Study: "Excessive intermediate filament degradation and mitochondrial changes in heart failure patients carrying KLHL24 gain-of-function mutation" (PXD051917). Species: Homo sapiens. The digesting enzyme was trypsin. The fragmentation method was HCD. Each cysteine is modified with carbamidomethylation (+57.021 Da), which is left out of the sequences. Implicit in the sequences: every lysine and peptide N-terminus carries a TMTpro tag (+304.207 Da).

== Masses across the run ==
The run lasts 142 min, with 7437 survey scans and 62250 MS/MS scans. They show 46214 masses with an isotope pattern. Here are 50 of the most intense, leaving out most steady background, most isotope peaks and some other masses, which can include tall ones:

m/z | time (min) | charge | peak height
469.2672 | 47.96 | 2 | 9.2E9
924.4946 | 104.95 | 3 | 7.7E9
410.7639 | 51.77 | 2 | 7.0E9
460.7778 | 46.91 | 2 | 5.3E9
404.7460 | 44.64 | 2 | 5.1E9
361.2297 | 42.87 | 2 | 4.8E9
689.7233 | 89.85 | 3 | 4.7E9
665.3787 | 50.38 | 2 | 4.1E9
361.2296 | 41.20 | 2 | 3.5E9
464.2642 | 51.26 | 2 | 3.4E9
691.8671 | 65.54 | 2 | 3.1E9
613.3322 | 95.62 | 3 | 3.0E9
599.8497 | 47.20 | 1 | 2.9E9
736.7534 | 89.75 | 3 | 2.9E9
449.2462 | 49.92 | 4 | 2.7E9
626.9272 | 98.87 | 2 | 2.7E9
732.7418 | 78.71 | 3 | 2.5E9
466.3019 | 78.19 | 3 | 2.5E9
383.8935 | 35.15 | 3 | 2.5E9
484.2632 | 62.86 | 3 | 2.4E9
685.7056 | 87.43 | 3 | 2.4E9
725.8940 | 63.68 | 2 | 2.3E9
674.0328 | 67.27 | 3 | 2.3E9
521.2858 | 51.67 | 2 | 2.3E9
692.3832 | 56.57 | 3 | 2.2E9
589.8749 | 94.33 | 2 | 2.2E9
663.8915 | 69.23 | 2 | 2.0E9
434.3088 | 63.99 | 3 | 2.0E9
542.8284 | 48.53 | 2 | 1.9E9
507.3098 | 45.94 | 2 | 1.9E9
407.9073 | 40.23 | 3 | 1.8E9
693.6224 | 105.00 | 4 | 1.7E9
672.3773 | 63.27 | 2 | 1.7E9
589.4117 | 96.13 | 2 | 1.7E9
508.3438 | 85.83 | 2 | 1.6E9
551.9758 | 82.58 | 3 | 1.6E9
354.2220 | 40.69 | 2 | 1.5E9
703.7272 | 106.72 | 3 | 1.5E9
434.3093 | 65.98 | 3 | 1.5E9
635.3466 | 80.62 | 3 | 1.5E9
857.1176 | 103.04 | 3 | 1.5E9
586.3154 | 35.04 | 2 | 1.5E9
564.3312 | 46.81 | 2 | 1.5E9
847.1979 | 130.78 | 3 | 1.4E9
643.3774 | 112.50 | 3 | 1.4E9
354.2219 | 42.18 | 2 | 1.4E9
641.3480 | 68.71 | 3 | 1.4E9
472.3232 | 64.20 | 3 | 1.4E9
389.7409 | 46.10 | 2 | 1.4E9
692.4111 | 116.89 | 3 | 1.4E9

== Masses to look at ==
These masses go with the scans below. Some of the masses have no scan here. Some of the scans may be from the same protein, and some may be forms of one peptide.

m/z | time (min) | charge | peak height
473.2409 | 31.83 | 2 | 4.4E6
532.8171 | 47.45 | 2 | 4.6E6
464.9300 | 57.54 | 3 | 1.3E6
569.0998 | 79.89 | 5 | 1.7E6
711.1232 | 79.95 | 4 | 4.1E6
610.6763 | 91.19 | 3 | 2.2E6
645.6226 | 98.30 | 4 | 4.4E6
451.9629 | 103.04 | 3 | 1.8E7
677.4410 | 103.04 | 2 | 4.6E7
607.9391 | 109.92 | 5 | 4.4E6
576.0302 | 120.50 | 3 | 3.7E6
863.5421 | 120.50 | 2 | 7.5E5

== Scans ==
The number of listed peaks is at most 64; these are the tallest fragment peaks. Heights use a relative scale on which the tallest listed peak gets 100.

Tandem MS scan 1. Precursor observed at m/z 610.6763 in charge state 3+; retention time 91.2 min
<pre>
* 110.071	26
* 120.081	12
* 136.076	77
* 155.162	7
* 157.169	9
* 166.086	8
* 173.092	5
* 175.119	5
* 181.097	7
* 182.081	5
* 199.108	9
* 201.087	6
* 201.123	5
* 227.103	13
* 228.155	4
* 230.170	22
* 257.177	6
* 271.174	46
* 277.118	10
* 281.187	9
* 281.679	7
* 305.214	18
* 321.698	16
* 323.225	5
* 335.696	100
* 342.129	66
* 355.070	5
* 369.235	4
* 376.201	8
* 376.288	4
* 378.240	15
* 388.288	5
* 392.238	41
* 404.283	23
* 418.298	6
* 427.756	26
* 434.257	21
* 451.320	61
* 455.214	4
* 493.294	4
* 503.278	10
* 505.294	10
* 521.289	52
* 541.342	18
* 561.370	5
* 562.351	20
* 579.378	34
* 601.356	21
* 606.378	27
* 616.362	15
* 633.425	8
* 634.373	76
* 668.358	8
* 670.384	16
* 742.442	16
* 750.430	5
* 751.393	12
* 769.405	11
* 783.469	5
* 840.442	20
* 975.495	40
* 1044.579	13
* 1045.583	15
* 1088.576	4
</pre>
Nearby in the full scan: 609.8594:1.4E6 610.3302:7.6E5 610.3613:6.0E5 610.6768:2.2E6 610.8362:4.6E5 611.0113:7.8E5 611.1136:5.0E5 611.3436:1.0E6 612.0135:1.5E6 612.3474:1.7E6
Likeliest peptide: ESIPEDLYQK
Chance of being right: 99%
Identified fragments:
<pre>
* 110.071	26 = ?
* 120.081	12 = ?
* 136.076	77 = imm Y
* 155.162	7 = ?
* 157.169	9 = ?
* 166.086	8 = ?
* 173.092	5 = ?
* 175.119	5 = ?
* 181.097	7 = ?
* 182.081	5 = ?
* 199.108	9 = ?
* 201.087	6 = ?
* 201.123	5 = ?
* 227.103	13 = ?
* 228.155	4 = ?
* 230.170	22 = ?
* 257.177	6 = ?
* 271.174	46 = ?
* 277.118	10 = ?
* 281.187	9 = ?
* 281.679	7 = y2-NH3++
* 305.214	18 = whole tag
* 321.698	16 = ?
* 323.225	5 = ?
* 335.696	100 = ?
* 342.129	66 = int PED
* 355.070	5 = ?
* 369.235	4 = ?
* 376.201	8 = ?
* 376.288	4 = ?
* 378.240	15 = ?
* 388.288	5 = ?
* 392.238	41 = ?
* 404.283	23 = ?
* 418.298	6 = ?
* 427.756	26 = ?
* 434.257	21 = b1
* 451.320	61 = y1
* 455.214	4 = int IPED
* 493.294	4 = a2
* 503.278	10 = b2-H2O
* 505.294	10 = ?
* 521.289	52 = b2
* 541.342	18 = ?
* 561.370	5 = y2-H2O
* 562.351	20 = y2-NH3
* 579.378	34 = y2
* 601.356	21 = ?
* 606.378	27 = a3
* 616.362	15 = b3-H2O
* 633.425	8 = ?
* 634.373	76 = b3
* 668.358	8 = ?
* 670.384	16 = ?
* 742.442	16 = y3
* 750.430	5 = ?
* 751.393	12 = ?
* 769.405	11 = ?
* 783.469	5 = ?
* 840.442	20 = ?
* 975.495	40 = b6
* 1044.579	13 = ?
* 1045.583	15 = ?
* 1088.576	4 = b7
</pre>

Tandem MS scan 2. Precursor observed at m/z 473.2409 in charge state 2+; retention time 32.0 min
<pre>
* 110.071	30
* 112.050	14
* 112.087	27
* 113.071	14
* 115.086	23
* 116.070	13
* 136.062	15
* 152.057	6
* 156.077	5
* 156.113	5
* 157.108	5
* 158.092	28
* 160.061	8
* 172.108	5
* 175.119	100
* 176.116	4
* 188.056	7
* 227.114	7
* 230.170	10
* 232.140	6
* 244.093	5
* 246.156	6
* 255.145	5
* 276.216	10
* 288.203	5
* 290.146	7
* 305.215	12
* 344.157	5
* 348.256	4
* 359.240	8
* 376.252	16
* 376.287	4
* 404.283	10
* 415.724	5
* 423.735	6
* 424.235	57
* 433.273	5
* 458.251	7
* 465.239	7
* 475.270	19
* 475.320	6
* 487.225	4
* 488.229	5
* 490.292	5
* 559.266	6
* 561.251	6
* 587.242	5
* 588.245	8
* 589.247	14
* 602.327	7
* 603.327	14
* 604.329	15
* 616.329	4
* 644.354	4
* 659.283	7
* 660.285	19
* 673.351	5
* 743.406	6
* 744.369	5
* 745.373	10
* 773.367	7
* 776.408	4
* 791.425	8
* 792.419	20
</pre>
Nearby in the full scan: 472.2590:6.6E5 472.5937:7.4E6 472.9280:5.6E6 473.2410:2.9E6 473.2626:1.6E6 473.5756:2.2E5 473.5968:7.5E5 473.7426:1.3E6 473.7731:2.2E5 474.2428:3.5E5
Likeliest peptide: unidentified

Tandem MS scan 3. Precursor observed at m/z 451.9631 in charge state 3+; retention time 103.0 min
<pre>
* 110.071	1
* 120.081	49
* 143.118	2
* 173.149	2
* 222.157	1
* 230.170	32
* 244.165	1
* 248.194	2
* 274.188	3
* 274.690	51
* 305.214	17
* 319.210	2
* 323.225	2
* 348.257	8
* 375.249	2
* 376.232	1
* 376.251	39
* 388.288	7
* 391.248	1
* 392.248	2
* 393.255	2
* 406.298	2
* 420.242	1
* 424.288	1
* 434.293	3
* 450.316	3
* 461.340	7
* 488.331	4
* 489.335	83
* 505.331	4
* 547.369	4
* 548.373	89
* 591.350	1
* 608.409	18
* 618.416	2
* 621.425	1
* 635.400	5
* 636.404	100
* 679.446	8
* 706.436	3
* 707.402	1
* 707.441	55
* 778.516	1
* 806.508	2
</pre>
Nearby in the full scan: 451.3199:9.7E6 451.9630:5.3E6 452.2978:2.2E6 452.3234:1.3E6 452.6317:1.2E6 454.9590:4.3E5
Likeliest peptide: ALFAVPK
Chance of being right: 95%
Identified fragments:
<pre>
* 110.071	1 = ?
* 120.081	49 = imm F
* 143.118	2 = ?
* 173.149	2 = ?
* 222.157	1 = ?
* 230.170	32 = ?
* 244.165	1 = ?
* 248.194	2 = ?
* 274.188	3 = ?
* 274.690	51 = y2++
* 305.214	17 = whole tag
* 319.210	2 = ?
* 323.225	2 = ?
* 348.257	8 = a1
* 375.249	2 = ?
* 376.232	1 = ?
* 376.251	39 = b1
* 388.288	7 = ?
* 391.248	1 = ?
* 392.248	2 = ?
* 393.255	2 = ?
* 406.298	2 = ?
* 420.242	1 = ?
* 424.288	1 = ?
* 434.293	3 = y1-NH3
* 450.316	3 = ?
* 461.340	7 = a2
* 488.331	4 = ?
* 489.335	83 = b2
* 505.331	4 = ?
* 547.369	4 = ?
* 548.373	89 = y2
* 591.350	1 = ?
* 608.409	18 = a3
* 618.416	2 = ?
* 621.425	1 = ?
* 635.400	5 = ?
* 636.404	100 = b3
* 679.446	8 = a4
* 706.436	3 = ?
* 707.402	1 = ?
* 707.441	55 = b4
* 778.516	1 = a5
* 806.508	2 = b5
</pre>

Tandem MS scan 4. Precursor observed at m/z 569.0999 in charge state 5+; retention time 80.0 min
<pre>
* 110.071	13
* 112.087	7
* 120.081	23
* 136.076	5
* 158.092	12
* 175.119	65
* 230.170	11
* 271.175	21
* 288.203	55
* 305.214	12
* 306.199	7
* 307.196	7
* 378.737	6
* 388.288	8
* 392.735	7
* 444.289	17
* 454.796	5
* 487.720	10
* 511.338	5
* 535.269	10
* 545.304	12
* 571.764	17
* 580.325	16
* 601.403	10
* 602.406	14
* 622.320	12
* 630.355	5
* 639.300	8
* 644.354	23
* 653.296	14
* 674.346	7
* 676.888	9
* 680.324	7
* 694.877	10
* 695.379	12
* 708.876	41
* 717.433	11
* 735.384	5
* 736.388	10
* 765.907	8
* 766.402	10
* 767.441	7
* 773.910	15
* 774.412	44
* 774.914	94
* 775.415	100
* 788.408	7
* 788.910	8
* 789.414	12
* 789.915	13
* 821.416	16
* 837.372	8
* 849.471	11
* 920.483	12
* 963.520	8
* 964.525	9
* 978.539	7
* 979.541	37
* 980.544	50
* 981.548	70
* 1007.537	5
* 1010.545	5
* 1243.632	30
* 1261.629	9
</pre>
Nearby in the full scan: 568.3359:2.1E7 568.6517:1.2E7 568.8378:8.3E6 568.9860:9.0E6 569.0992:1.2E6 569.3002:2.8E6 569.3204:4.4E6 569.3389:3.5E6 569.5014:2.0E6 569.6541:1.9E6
Likeliest peptide: CNEEHPAYLASDEITTVRK
Chance of being right: 90%
Identified fragments:
<pre>
* 110.071	13 = imm H
* 112.087	7 = imm R-NH3
* 120.081	23 = ?
* 136.076	5 = imm Y
* 158.092	12 = ?
* 175.119	65 = ?
* 230.170	11 = ?
* 271.175	21 = ?
* 288.203	55 = ?
* 305.214	12 = whole tag
* 306.199	7 = ?
* 307.196	7 = ?
* 378.737	6 = ?
* 388.288	8 = ?
* 392.735	7 = ?
* 444.289	17 = ?
* 454.796	5 = y5++
* 487.720	10 = b5++
* 511.338	5 = y6++
* 535.269	10 = ?
* 545.304	12 = ?
* 571.764	17 = b7++
* 580.325	16 = ?
* 601.403	10 = ?
* 602.406	14 = ?
* 622.320	12 = ?
* 630.355	5 = ?
* 639.300	8 = ?
* 644.354	23 = ?
* 653.296	14 = b8++
* 674.346	7 = ?
* 676.888	9 = y9++
* 680.324	7 = ?
* 694.877	10 = ?
* 695.379	12 = ?
* 708.876	41 = ?
* 717.433	11 = ?
* 735.384	5 = ?
* 736.388	10 = ?
* 765.907	8 = ?
* 766.402	10 = ?
* 767.441	7 = ?
* 773.910	15 = ?
* 774.412	44 = ?
* 774.914	94 = ?
* 775.415	100 = ?
* 788.408	7 = ?
* 788.910	8 = ?
* 789.414	12 = ?
* 789.915	13 = ?
* 821.416	16 = ?
* 837.372	8 = b4
* 849.471	11 = ?
* 920.483	12 = ?
* 963.520	8 = ?
* 964.525	9 = ?
* 978.539	7 = ?
* 979.541	37 = ?
* 980.544	50 = ?
* 981.548	70 = ?
* 1007.537	5 = ?
* 1010.545	5 = ?
* 1243.632	30 = ?
* 1261.629	9 = ?
</pre>
Further peaks fit a co-eluting peptide: RPPEVFEQEIR (3+, m/z 568.65): 175.12 y1, 288.20 y2, 545.30 y4, 674.35 y5, 821.42 y6, 920.48 y7, 1243.63 y10

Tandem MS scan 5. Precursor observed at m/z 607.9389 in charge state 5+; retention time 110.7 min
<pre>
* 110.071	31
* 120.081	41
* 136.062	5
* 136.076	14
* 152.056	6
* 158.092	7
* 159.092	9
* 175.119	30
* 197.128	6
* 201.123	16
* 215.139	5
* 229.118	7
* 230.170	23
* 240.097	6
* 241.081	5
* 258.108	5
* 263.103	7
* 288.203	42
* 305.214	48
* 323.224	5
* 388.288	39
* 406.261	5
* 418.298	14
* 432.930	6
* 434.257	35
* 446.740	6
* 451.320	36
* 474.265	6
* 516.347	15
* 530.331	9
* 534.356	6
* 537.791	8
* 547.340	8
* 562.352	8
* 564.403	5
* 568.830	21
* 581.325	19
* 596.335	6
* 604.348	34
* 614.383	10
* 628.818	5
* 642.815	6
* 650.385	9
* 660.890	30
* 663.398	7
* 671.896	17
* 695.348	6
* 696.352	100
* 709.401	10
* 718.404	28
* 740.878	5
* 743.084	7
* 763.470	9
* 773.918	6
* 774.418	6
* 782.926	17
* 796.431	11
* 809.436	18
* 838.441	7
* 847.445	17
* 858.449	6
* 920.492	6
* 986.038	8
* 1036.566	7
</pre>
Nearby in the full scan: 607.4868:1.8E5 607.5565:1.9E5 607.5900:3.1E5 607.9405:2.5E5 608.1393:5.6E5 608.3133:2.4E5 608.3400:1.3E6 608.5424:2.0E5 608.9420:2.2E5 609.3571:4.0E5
Likeliest peptide: EFDLTKEEDLAALRHEIELR
Chance of being right: 99%
Identified fragments:
<pre>
* 110.071	31 = imm H
* 120.081	41 = imm F
* 136.062	5 = ?
* 136.076	14 = ?
* 152.056	6 = ?
* 158.092	7 = y1-NH3
* 159.092	9 = ?
* 175.119	30 = y1
* 197.128	6 = int LT-H2O
* 201.123	16 = int DL-CO
* 215.139	5 = int LT
* 229.118	7 = int DL
* 230.170	23 = ?
* 240.097	6 = ?
* 241.081	5 = ?
* 258.108	5 = ?
* 263.103	7 = int FD
* 288.203	42 = y2
* 305.214	48 = whole tag
* 323.224	5 = ?
* 388.288	39 = ?
* 406.261	5 = a1
* 418.298	14 = ?
* 432.930	6 = ?
* 434.257	35 = b1
* 446.740	6 = ?
* 451.320	36 = ?
* 474.265	6 = ?
* 516.347	15 = int TK-H2O
* 530.331	9 = y4
* 534.356	6 = int TK
* 537.791	8 = ?
* 547.340	8 = ?
* 562.352	8 = int KE
* 564.403	5 = ?
* 568.830	21 = y9++
* 581.325	19 = b2
* 596.335	6 = ?
* 604.348	34 = y10++
* 614.383	10 = ?
* 628.818	5 = ?
* 642.815	6 = ?
* 650.385	9 = ?
* 660.890	30 = y11++
* 663.398	7 = int TKE
* 671.896	17 = b6++
* 695.348	6 = ?
* 696.352	100 = b3
* 709.401	10 = y15+++
* 718.404	28 = y12++
* 740.878	5 = ?
* 743.084	7 = y16+++
* 763.470	9 = ?
* 773.918	6 = y13-H2O++
* 774.418	6 = y13-NH3++
* 782.926	17 = y13++
* 796.431	11 = y6
* 809.436	18 = b4
* 838.441	7 = y14-H2O++
* 847.445	17 = y14++
* 858.449	6 = b9++
* 920.492	6 = ?
* 986.038	8 = b12++
* 1036.566	7 = ?
</pre>

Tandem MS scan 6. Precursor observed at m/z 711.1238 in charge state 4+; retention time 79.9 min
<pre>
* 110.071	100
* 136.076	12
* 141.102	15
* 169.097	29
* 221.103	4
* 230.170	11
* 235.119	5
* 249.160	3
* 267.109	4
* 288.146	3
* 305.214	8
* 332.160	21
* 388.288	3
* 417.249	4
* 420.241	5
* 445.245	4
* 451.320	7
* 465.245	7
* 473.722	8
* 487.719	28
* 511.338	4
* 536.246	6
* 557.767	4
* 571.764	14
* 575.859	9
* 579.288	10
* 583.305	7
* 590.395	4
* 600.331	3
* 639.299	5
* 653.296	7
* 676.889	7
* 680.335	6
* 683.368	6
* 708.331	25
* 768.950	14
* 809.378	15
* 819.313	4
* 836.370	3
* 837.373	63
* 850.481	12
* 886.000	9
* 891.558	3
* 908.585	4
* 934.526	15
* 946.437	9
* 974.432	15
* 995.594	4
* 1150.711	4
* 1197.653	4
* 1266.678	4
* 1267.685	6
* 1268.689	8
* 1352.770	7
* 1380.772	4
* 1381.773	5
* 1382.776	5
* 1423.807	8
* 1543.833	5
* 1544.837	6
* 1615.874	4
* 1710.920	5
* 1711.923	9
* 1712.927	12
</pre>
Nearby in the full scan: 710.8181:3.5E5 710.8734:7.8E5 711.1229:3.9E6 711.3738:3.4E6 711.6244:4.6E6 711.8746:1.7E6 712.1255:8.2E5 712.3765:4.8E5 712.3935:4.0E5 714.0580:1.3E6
The same neutral mass as scan 4, at another charge and at about the same time. Shared peaks include that scan's b4, b5++, b7++, b8++, y6++ and y9++.
Likeliest peptide: CNEEHPAYLASDEITTVRK
Chance of being right: 99%
Identified fragments:
<pre>
* 110.071	100 = imm H
* 136.076	12 = imm Y
* 141.102	15 = int PA-CO
* 169.097	29 = int PA
* 221.103	4 = ?
* 230.170	11 = ?
* 235.119	5 = int HP
* 249.160	3 = ?
* 267.109	4 = int EH
* 288.146	3 = ?
* 305.214	8 = whole tag
* 332.160	21 = int PAY
* 388.288	3 = ?
* 417.249	4 = ?
* 420.241	5 = ?
* 445.245	4 = int PAYL
* 451.320	7 = y1
* 465.245	7 = b1
* 473.722	8 = ?
* 487.719	28 = b5++
* 511.338	4 = y6++
* 536.246	6 = b6++
* 557.767	4 = ?
* 571.764	14 = b7++
* 575.859	9 = y7++
* 579.288	10 = b2
* 583.305	7 = ?
* 590.395	4 = y2-NH3
* 600.331	3 = ?
* 639.299	5 = ?
* 653.296	7 = b8++
* 676.889	7 = y9++
* 680.335	6 = a3
* 683.368	6 = ?
* 708.331	25 = b3
* 768.950	14 = y11++
* 809.378	15 = a4
* 819.313	4 = ?
* 836.370	3 = ?
* 837.373	63 = b4
* 850.481	12 = y12++
* 886.000	9 = y13++
* 891.558	3 = y5-NH3
* 908.585	4 = y5
* 934.526	15 = y14++
* 946.437	9 = a5
* 974.432	15 = b5
* 995.594	4 = ?
* 1150.711	4 = y7
* 1197.653	4 = ?
* 1266.678	4 = ?
* 1267.685	6 = ?
* 1268.689	8 = ?
* 1352.770	7 = y9
* 1380.772	4 = ?
* 1381.773	5 = ?
* 1382.776	5 = ?
* 1423.807	8 = y10
* 1543.833	5 = ?
* 1544.837	6 = ?
* 1615.874	4 = ?
* 1710.920	5 = ?
* 1711.923	9 = ?
* 1712.927	12 = ?
</pre>

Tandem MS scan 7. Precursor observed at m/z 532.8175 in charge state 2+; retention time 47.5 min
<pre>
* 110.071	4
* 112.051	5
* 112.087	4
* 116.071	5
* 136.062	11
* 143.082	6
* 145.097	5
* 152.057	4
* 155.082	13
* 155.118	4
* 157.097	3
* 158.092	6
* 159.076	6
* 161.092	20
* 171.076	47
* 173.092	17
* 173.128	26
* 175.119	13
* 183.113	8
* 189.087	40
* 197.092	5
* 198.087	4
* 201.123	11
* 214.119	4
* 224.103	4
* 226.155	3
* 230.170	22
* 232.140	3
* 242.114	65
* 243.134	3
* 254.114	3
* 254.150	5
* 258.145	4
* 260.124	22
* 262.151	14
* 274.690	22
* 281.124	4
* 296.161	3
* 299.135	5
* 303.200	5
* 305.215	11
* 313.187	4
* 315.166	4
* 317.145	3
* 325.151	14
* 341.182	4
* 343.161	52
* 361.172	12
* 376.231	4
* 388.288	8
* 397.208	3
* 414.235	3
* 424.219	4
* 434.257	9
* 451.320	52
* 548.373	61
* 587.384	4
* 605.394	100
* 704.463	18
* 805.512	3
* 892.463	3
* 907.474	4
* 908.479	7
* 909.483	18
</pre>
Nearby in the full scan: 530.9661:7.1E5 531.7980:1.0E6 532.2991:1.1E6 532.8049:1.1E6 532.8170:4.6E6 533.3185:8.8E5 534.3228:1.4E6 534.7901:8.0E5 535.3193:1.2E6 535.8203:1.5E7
Likeliest peptide: no peptide assigned

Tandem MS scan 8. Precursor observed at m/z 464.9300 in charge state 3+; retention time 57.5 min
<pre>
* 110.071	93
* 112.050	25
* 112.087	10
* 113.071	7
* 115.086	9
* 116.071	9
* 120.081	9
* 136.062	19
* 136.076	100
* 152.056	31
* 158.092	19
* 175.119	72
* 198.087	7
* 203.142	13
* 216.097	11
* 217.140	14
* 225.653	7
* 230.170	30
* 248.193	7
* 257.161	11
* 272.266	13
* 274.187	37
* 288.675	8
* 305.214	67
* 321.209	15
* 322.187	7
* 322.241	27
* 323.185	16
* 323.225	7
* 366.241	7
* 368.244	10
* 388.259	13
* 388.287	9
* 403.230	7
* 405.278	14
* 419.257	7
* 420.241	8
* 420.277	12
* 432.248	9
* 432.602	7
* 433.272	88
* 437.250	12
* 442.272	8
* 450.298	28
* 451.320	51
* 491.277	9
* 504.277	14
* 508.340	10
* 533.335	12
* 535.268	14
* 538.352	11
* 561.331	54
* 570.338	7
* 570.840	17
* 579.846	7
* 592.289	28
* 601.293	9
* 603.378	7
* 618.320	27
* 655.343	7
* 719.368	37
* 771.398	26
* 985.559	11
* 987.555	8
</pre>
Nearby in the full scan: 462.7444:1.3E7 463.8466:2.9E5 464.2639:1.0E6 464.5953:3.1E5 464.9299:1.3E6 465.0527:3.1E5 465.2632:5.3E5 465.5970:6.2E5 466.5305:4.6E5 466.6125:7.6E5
Likeliest peptide: QQLTNTEVR
Chance of being right: 99%
Identified fragments:
<pre>
* 110.071	93 = ?
* 112.050	25 = ?
* 112.087	10 = imm R-NH3
* 113.071	7 = ?
* 115.086	9 = ?
* 116.071	9 = ?
* 120.081	9 = ?
* 136.062	19 = ?
* 136.076	100 = ?
* 152.056	31 = ?
* 158.092	19 = y1-NH3
* 175.119	72 = y1
* 198.087	7 = ?
* 203.142	13 = ?
* 216.097	11 = ?
* 217.140	14 = ?
* 225.653	7 = ?
* 230.170	30 = ?
* 248.193	7 = ?
* 257.161	11 = y2-NH3
* 272.266	13 = ?
* 274.187	37 = y2
* 288.675	8 = ?
* 305.214	67 = whole tag
* 321.209	15 = ?
* 322.187	7 = ?
* 322.241	27 = ?
* 323.185	16 = ?
* 323.225	7 = ?
* 366.241	7 = ?
* 368.244	10 = ?
* 388.259	13 = ?
* 388.287	9 = ?
* 403.230	7 = y3
* 405.278	14 = a1
* 419.257	7 = ?
* 420.241	8 = ?
* 420.277	12 = ?
* 432.248	9 = ?
* 432.602	7 = ?
* 433.272	88 = b1
* 437.250	12 = ?
* 442.272	8 = ?
* 450.298	28 = ?
* 451.320	51 = ?
* 491.277	9 = ?
* 504.277	14 = y4
* 508.340	10 = ?
* 533.335	12 = a2
* 535.268	14 = ?
* 538.352	11 = ?
* 561.331	54 = b2
* 570.338	7 = ?
* 570.840	17 = ?
* 579.846	7 = ?
* 592.289	28 = ?
* 601.293	9 = y5-NH3
* 603.378	7 = ?
* 618.320	27 = y5
* 655.343	7 = ?
* 719.368	37 = y6
* 771.398	26 = ?
* 985.559	11 = ?
* 987.555	8 = ?
</pre>

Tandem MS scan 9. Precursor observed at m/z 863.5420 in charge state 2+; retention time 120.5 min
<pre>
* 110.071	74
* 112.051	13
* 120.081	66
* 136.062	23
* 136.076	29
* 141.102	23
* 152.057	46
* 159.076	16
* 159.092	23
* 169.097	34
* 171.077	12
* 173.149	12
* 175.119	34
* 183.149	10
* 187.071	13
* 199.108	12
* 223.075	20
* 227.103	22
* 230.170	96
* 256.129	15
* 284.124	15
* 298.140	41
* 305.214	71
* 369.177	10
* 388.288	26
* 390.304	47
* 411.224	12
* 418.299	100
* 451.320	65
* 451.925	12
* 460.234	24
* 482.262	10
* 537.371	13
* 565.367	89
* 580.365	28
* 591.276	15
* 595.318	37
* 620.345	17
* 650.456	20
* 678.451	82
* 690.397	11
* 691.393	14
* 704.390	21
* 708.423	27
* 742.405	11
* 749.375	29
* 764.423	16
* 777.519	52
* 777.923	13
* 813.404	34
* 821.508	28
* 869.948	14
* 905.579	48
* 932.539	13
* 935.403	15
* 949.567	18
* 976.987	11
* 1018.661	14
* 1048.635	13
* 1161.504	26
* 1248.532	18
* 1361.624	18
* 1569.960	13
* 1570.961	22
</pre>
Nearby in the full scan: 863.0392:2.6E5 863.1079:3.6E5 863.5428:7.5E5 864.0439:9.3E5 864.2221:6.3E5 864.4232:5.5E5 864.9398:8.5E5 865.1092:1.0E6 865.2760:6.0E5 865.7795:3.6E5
Likeliest peptide: LFLVQLQEK
Chance of being right: 99%
Identified fragments:
<pre>
* 110.071	74 = ?
* 112.051	13 = ?
* 120.081	66 = imm F
* 136.062	23 = ?
* 136.076	29 = ?
* 141.102	23 = ?
* 152.057	46 = ?
* 159.076	16 = ?
* 159.092	23 = ?
* 169.097	34 = ?
* 171.077	12 = ?
* 173.149	12 = ?
* 175.119	34 = ?
* 183.149	10 = ?
* 187.071	13 = ?
* 199.108	12 = ?
* 223.075	20 = ?
* 227.103	22 = ?
* 230.170	96 = ?
* 256.129	15 = ?
* 284.124	15 = ?
* 298.140	41 = ?
* 305.214	71 = whole tag
* 369.177	10 = ?
* 388.288	26 = ?
* 390.304	47 = a1
* 411.224	12 = ?
* 418.299	100 = b1
* 451.320	65 = y1
* 451.925	12 = ?
* 460.234	24 = ?
* 482.262	10 = ?
* 537.371	13 = a2
* 565.367	89 = b2
* 580.365	28 = y2
* 591.276	15 = ?
* 595.318	37 = ?
* 620.345	17 = ?
* 650.456	20 = a3
* 678.451	82 = b3
* 690.397	11 = ?
* 691.393	14 = y3-NH3
* 704.390	21 = ?
* 708.423	27 = y3
* 742.405	11 = ?
* 749.375	29 = ?
* 764.423	16 = ?
* 777.519	52 = b4
* 777.923	13 = ?
* 813.404	34 = ?
* 821.508	28 = y4
* 869.948	14 = ?
* 905.579	48 = b5
* 932.539	13 = y5-NH3
* 935.403	15 = ?
* 949.567	18 = y5
* 976.987	11 = ?
* 1018.661	14 = b6
* 1048.635	13 = y6
* 1161.504	26 = ?
* 1248.532	18 = ?
* 1361.624	18 = ?
* 1569.960	13 = ?
* 1570.961	22 = ?
</pre>

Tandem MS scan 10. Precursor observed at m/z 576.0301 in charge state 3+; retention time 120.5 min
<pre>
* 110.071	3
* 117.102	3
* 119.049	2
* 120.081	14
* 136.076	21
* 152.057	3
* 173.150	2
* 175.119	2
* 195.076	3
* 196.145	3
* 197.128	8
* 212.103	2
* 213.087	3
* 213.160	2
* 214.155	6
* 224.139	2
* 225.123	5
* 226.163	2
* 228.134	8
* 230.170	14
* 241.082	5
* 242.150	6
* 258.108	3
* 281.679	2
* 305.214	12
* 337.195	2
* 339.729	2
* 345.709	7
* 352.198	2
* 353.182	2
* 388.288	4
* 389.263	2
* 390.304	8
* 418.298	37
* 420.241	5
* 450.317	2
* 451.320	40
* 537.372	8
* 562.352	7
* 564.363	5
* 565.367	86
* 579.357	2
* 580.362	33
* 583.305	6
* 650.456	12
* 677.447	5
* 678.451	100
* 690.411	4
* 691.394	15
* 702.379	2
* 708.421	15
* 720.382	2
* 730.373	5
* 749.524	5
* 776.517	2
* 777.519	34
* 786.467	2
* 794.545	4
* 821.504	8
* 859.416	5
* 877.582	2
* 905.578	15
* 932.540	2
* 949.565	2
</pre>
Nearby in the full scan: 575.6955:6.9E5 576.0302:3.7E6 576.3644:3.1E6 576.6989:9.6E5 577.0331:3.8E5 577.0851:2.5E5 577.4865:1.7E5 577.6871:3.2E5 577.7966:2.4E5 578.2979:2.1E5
Same neutral mass as scan 9, in a different charge state and at about the same time. The peaks in common include scan 9's b3, b4, b5, y1, y2, y3, y4 and y5.
Likeliest peptide: LFLVQLQEK
Chance of being right: 99%
Identified fragments:
<pre>
* 110.071	3 = ?
* 117.102	3 = ?
* 119.049	2 = ?
* 120.081	14 = imm F
* 136.076	21 = ?
* 152.057	3 = ?
* 173.150	2 = ?
* 175.119	2 = ?
* 195.076	3 = ?
* 196.145	3 = ?
* 197.128	8 = ?
* 212.103	2 = ?
* 213.087	3 = ?
* 213.160	2 = int LV
* 214.155	6 = int QL-CO
* 224.139	2 = ?
* 225.123	5 = ?
* 226.163	2 = y1++
* 228.134	8 = int VQ
* 230.170	14 = ?
* 241.082	5 = ?
* 242.150	6 = int QL
* 258.108	3 = int QE
* 281.679	2 = y2-H2O++
* 305.214	12 = whole tag
* 337.195	2 = ?
* 339.729	2 = ?
* 345.709	7 = y3-H2O++
* 352.198	2 = ?
* 353.182	2 = ?
* 388.288	4 = ?
* 389.263	2 = ?
* 390.304	8 = a1
* 418.298	37 = b1
* 420.241	5 = ?
* 450.317	2 = ?
* 451.320	40 = y1
* 537.372	8 = a2
* 562.352	7 = y2-H2O
* 564.363	5 = ?
* 565.367	86 = b2
* 579.357	2 = ?
* 580.362	33 = y2
* 583.305	6 = ?
* 650.456	12 = a3
* 677.447	5 = ?
* 678.451	100 = b3
* 690.411	4 = y3-H2O
* 691.394	15 = y3-NH3
* 702.379	2 = ?
* 708.421	15 = y3
* 720.382	2 = ?
* 730.373	5 = ?
* 749.524	5 = a4
* 776.517	2 = ?
* 777.519	34 = b4
* 786.467	2 = ?
* 794.545	4 = ?
* 821.504	8 = y4
* 859.416	5 = ?
* 877.582	2 = a5
* 905.578	15 = b5
* 932.540	2 = y5-NH3
* 949.565	2 = y5
</pre>

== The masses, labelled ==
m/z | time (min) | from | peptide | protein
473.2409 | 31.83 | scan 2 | unknown | -
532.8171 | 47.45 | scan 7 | unknown | -
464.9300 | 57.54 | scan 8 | QQLTNTEVR | OPA1
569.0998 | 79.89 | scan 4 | CNEEHPAYLASDEITTVRK | OPA1
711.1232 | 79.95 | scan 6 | CNEEHPAYLASDEITTVRK | OPA1
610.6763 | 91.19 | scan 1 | ESIPEDLYQK | HLCS
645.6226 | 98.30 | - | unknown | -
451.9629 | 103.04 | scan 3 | ALFAVPK | NUDT21
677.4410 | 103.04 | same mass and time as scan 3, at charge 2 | ALFAVPK | NUDT21
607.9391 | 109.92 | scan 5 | EFDLTKEEDLAALRHEIELR | OPA1
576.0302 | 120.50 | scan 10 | LFLVQLQEK | NUDT21
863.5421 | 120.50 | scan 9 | LFLVQLQEK | NUDT21

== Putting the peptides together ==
- Scans 3, 9 and 10: 2 peptides of Cleavage and polyadenylation specificity factor subunit 5 (NUDT21, O43809). These scans cover residues 174-189 of its 227 residues.
- Scans 4, 5, 6 and 8: 3 peptides of Dynamin-like GTPase OPA1, mitochondrial (OPA1, O60313). These scans cover residues 347-366, 801-819 and 896-904 of its 960 residues.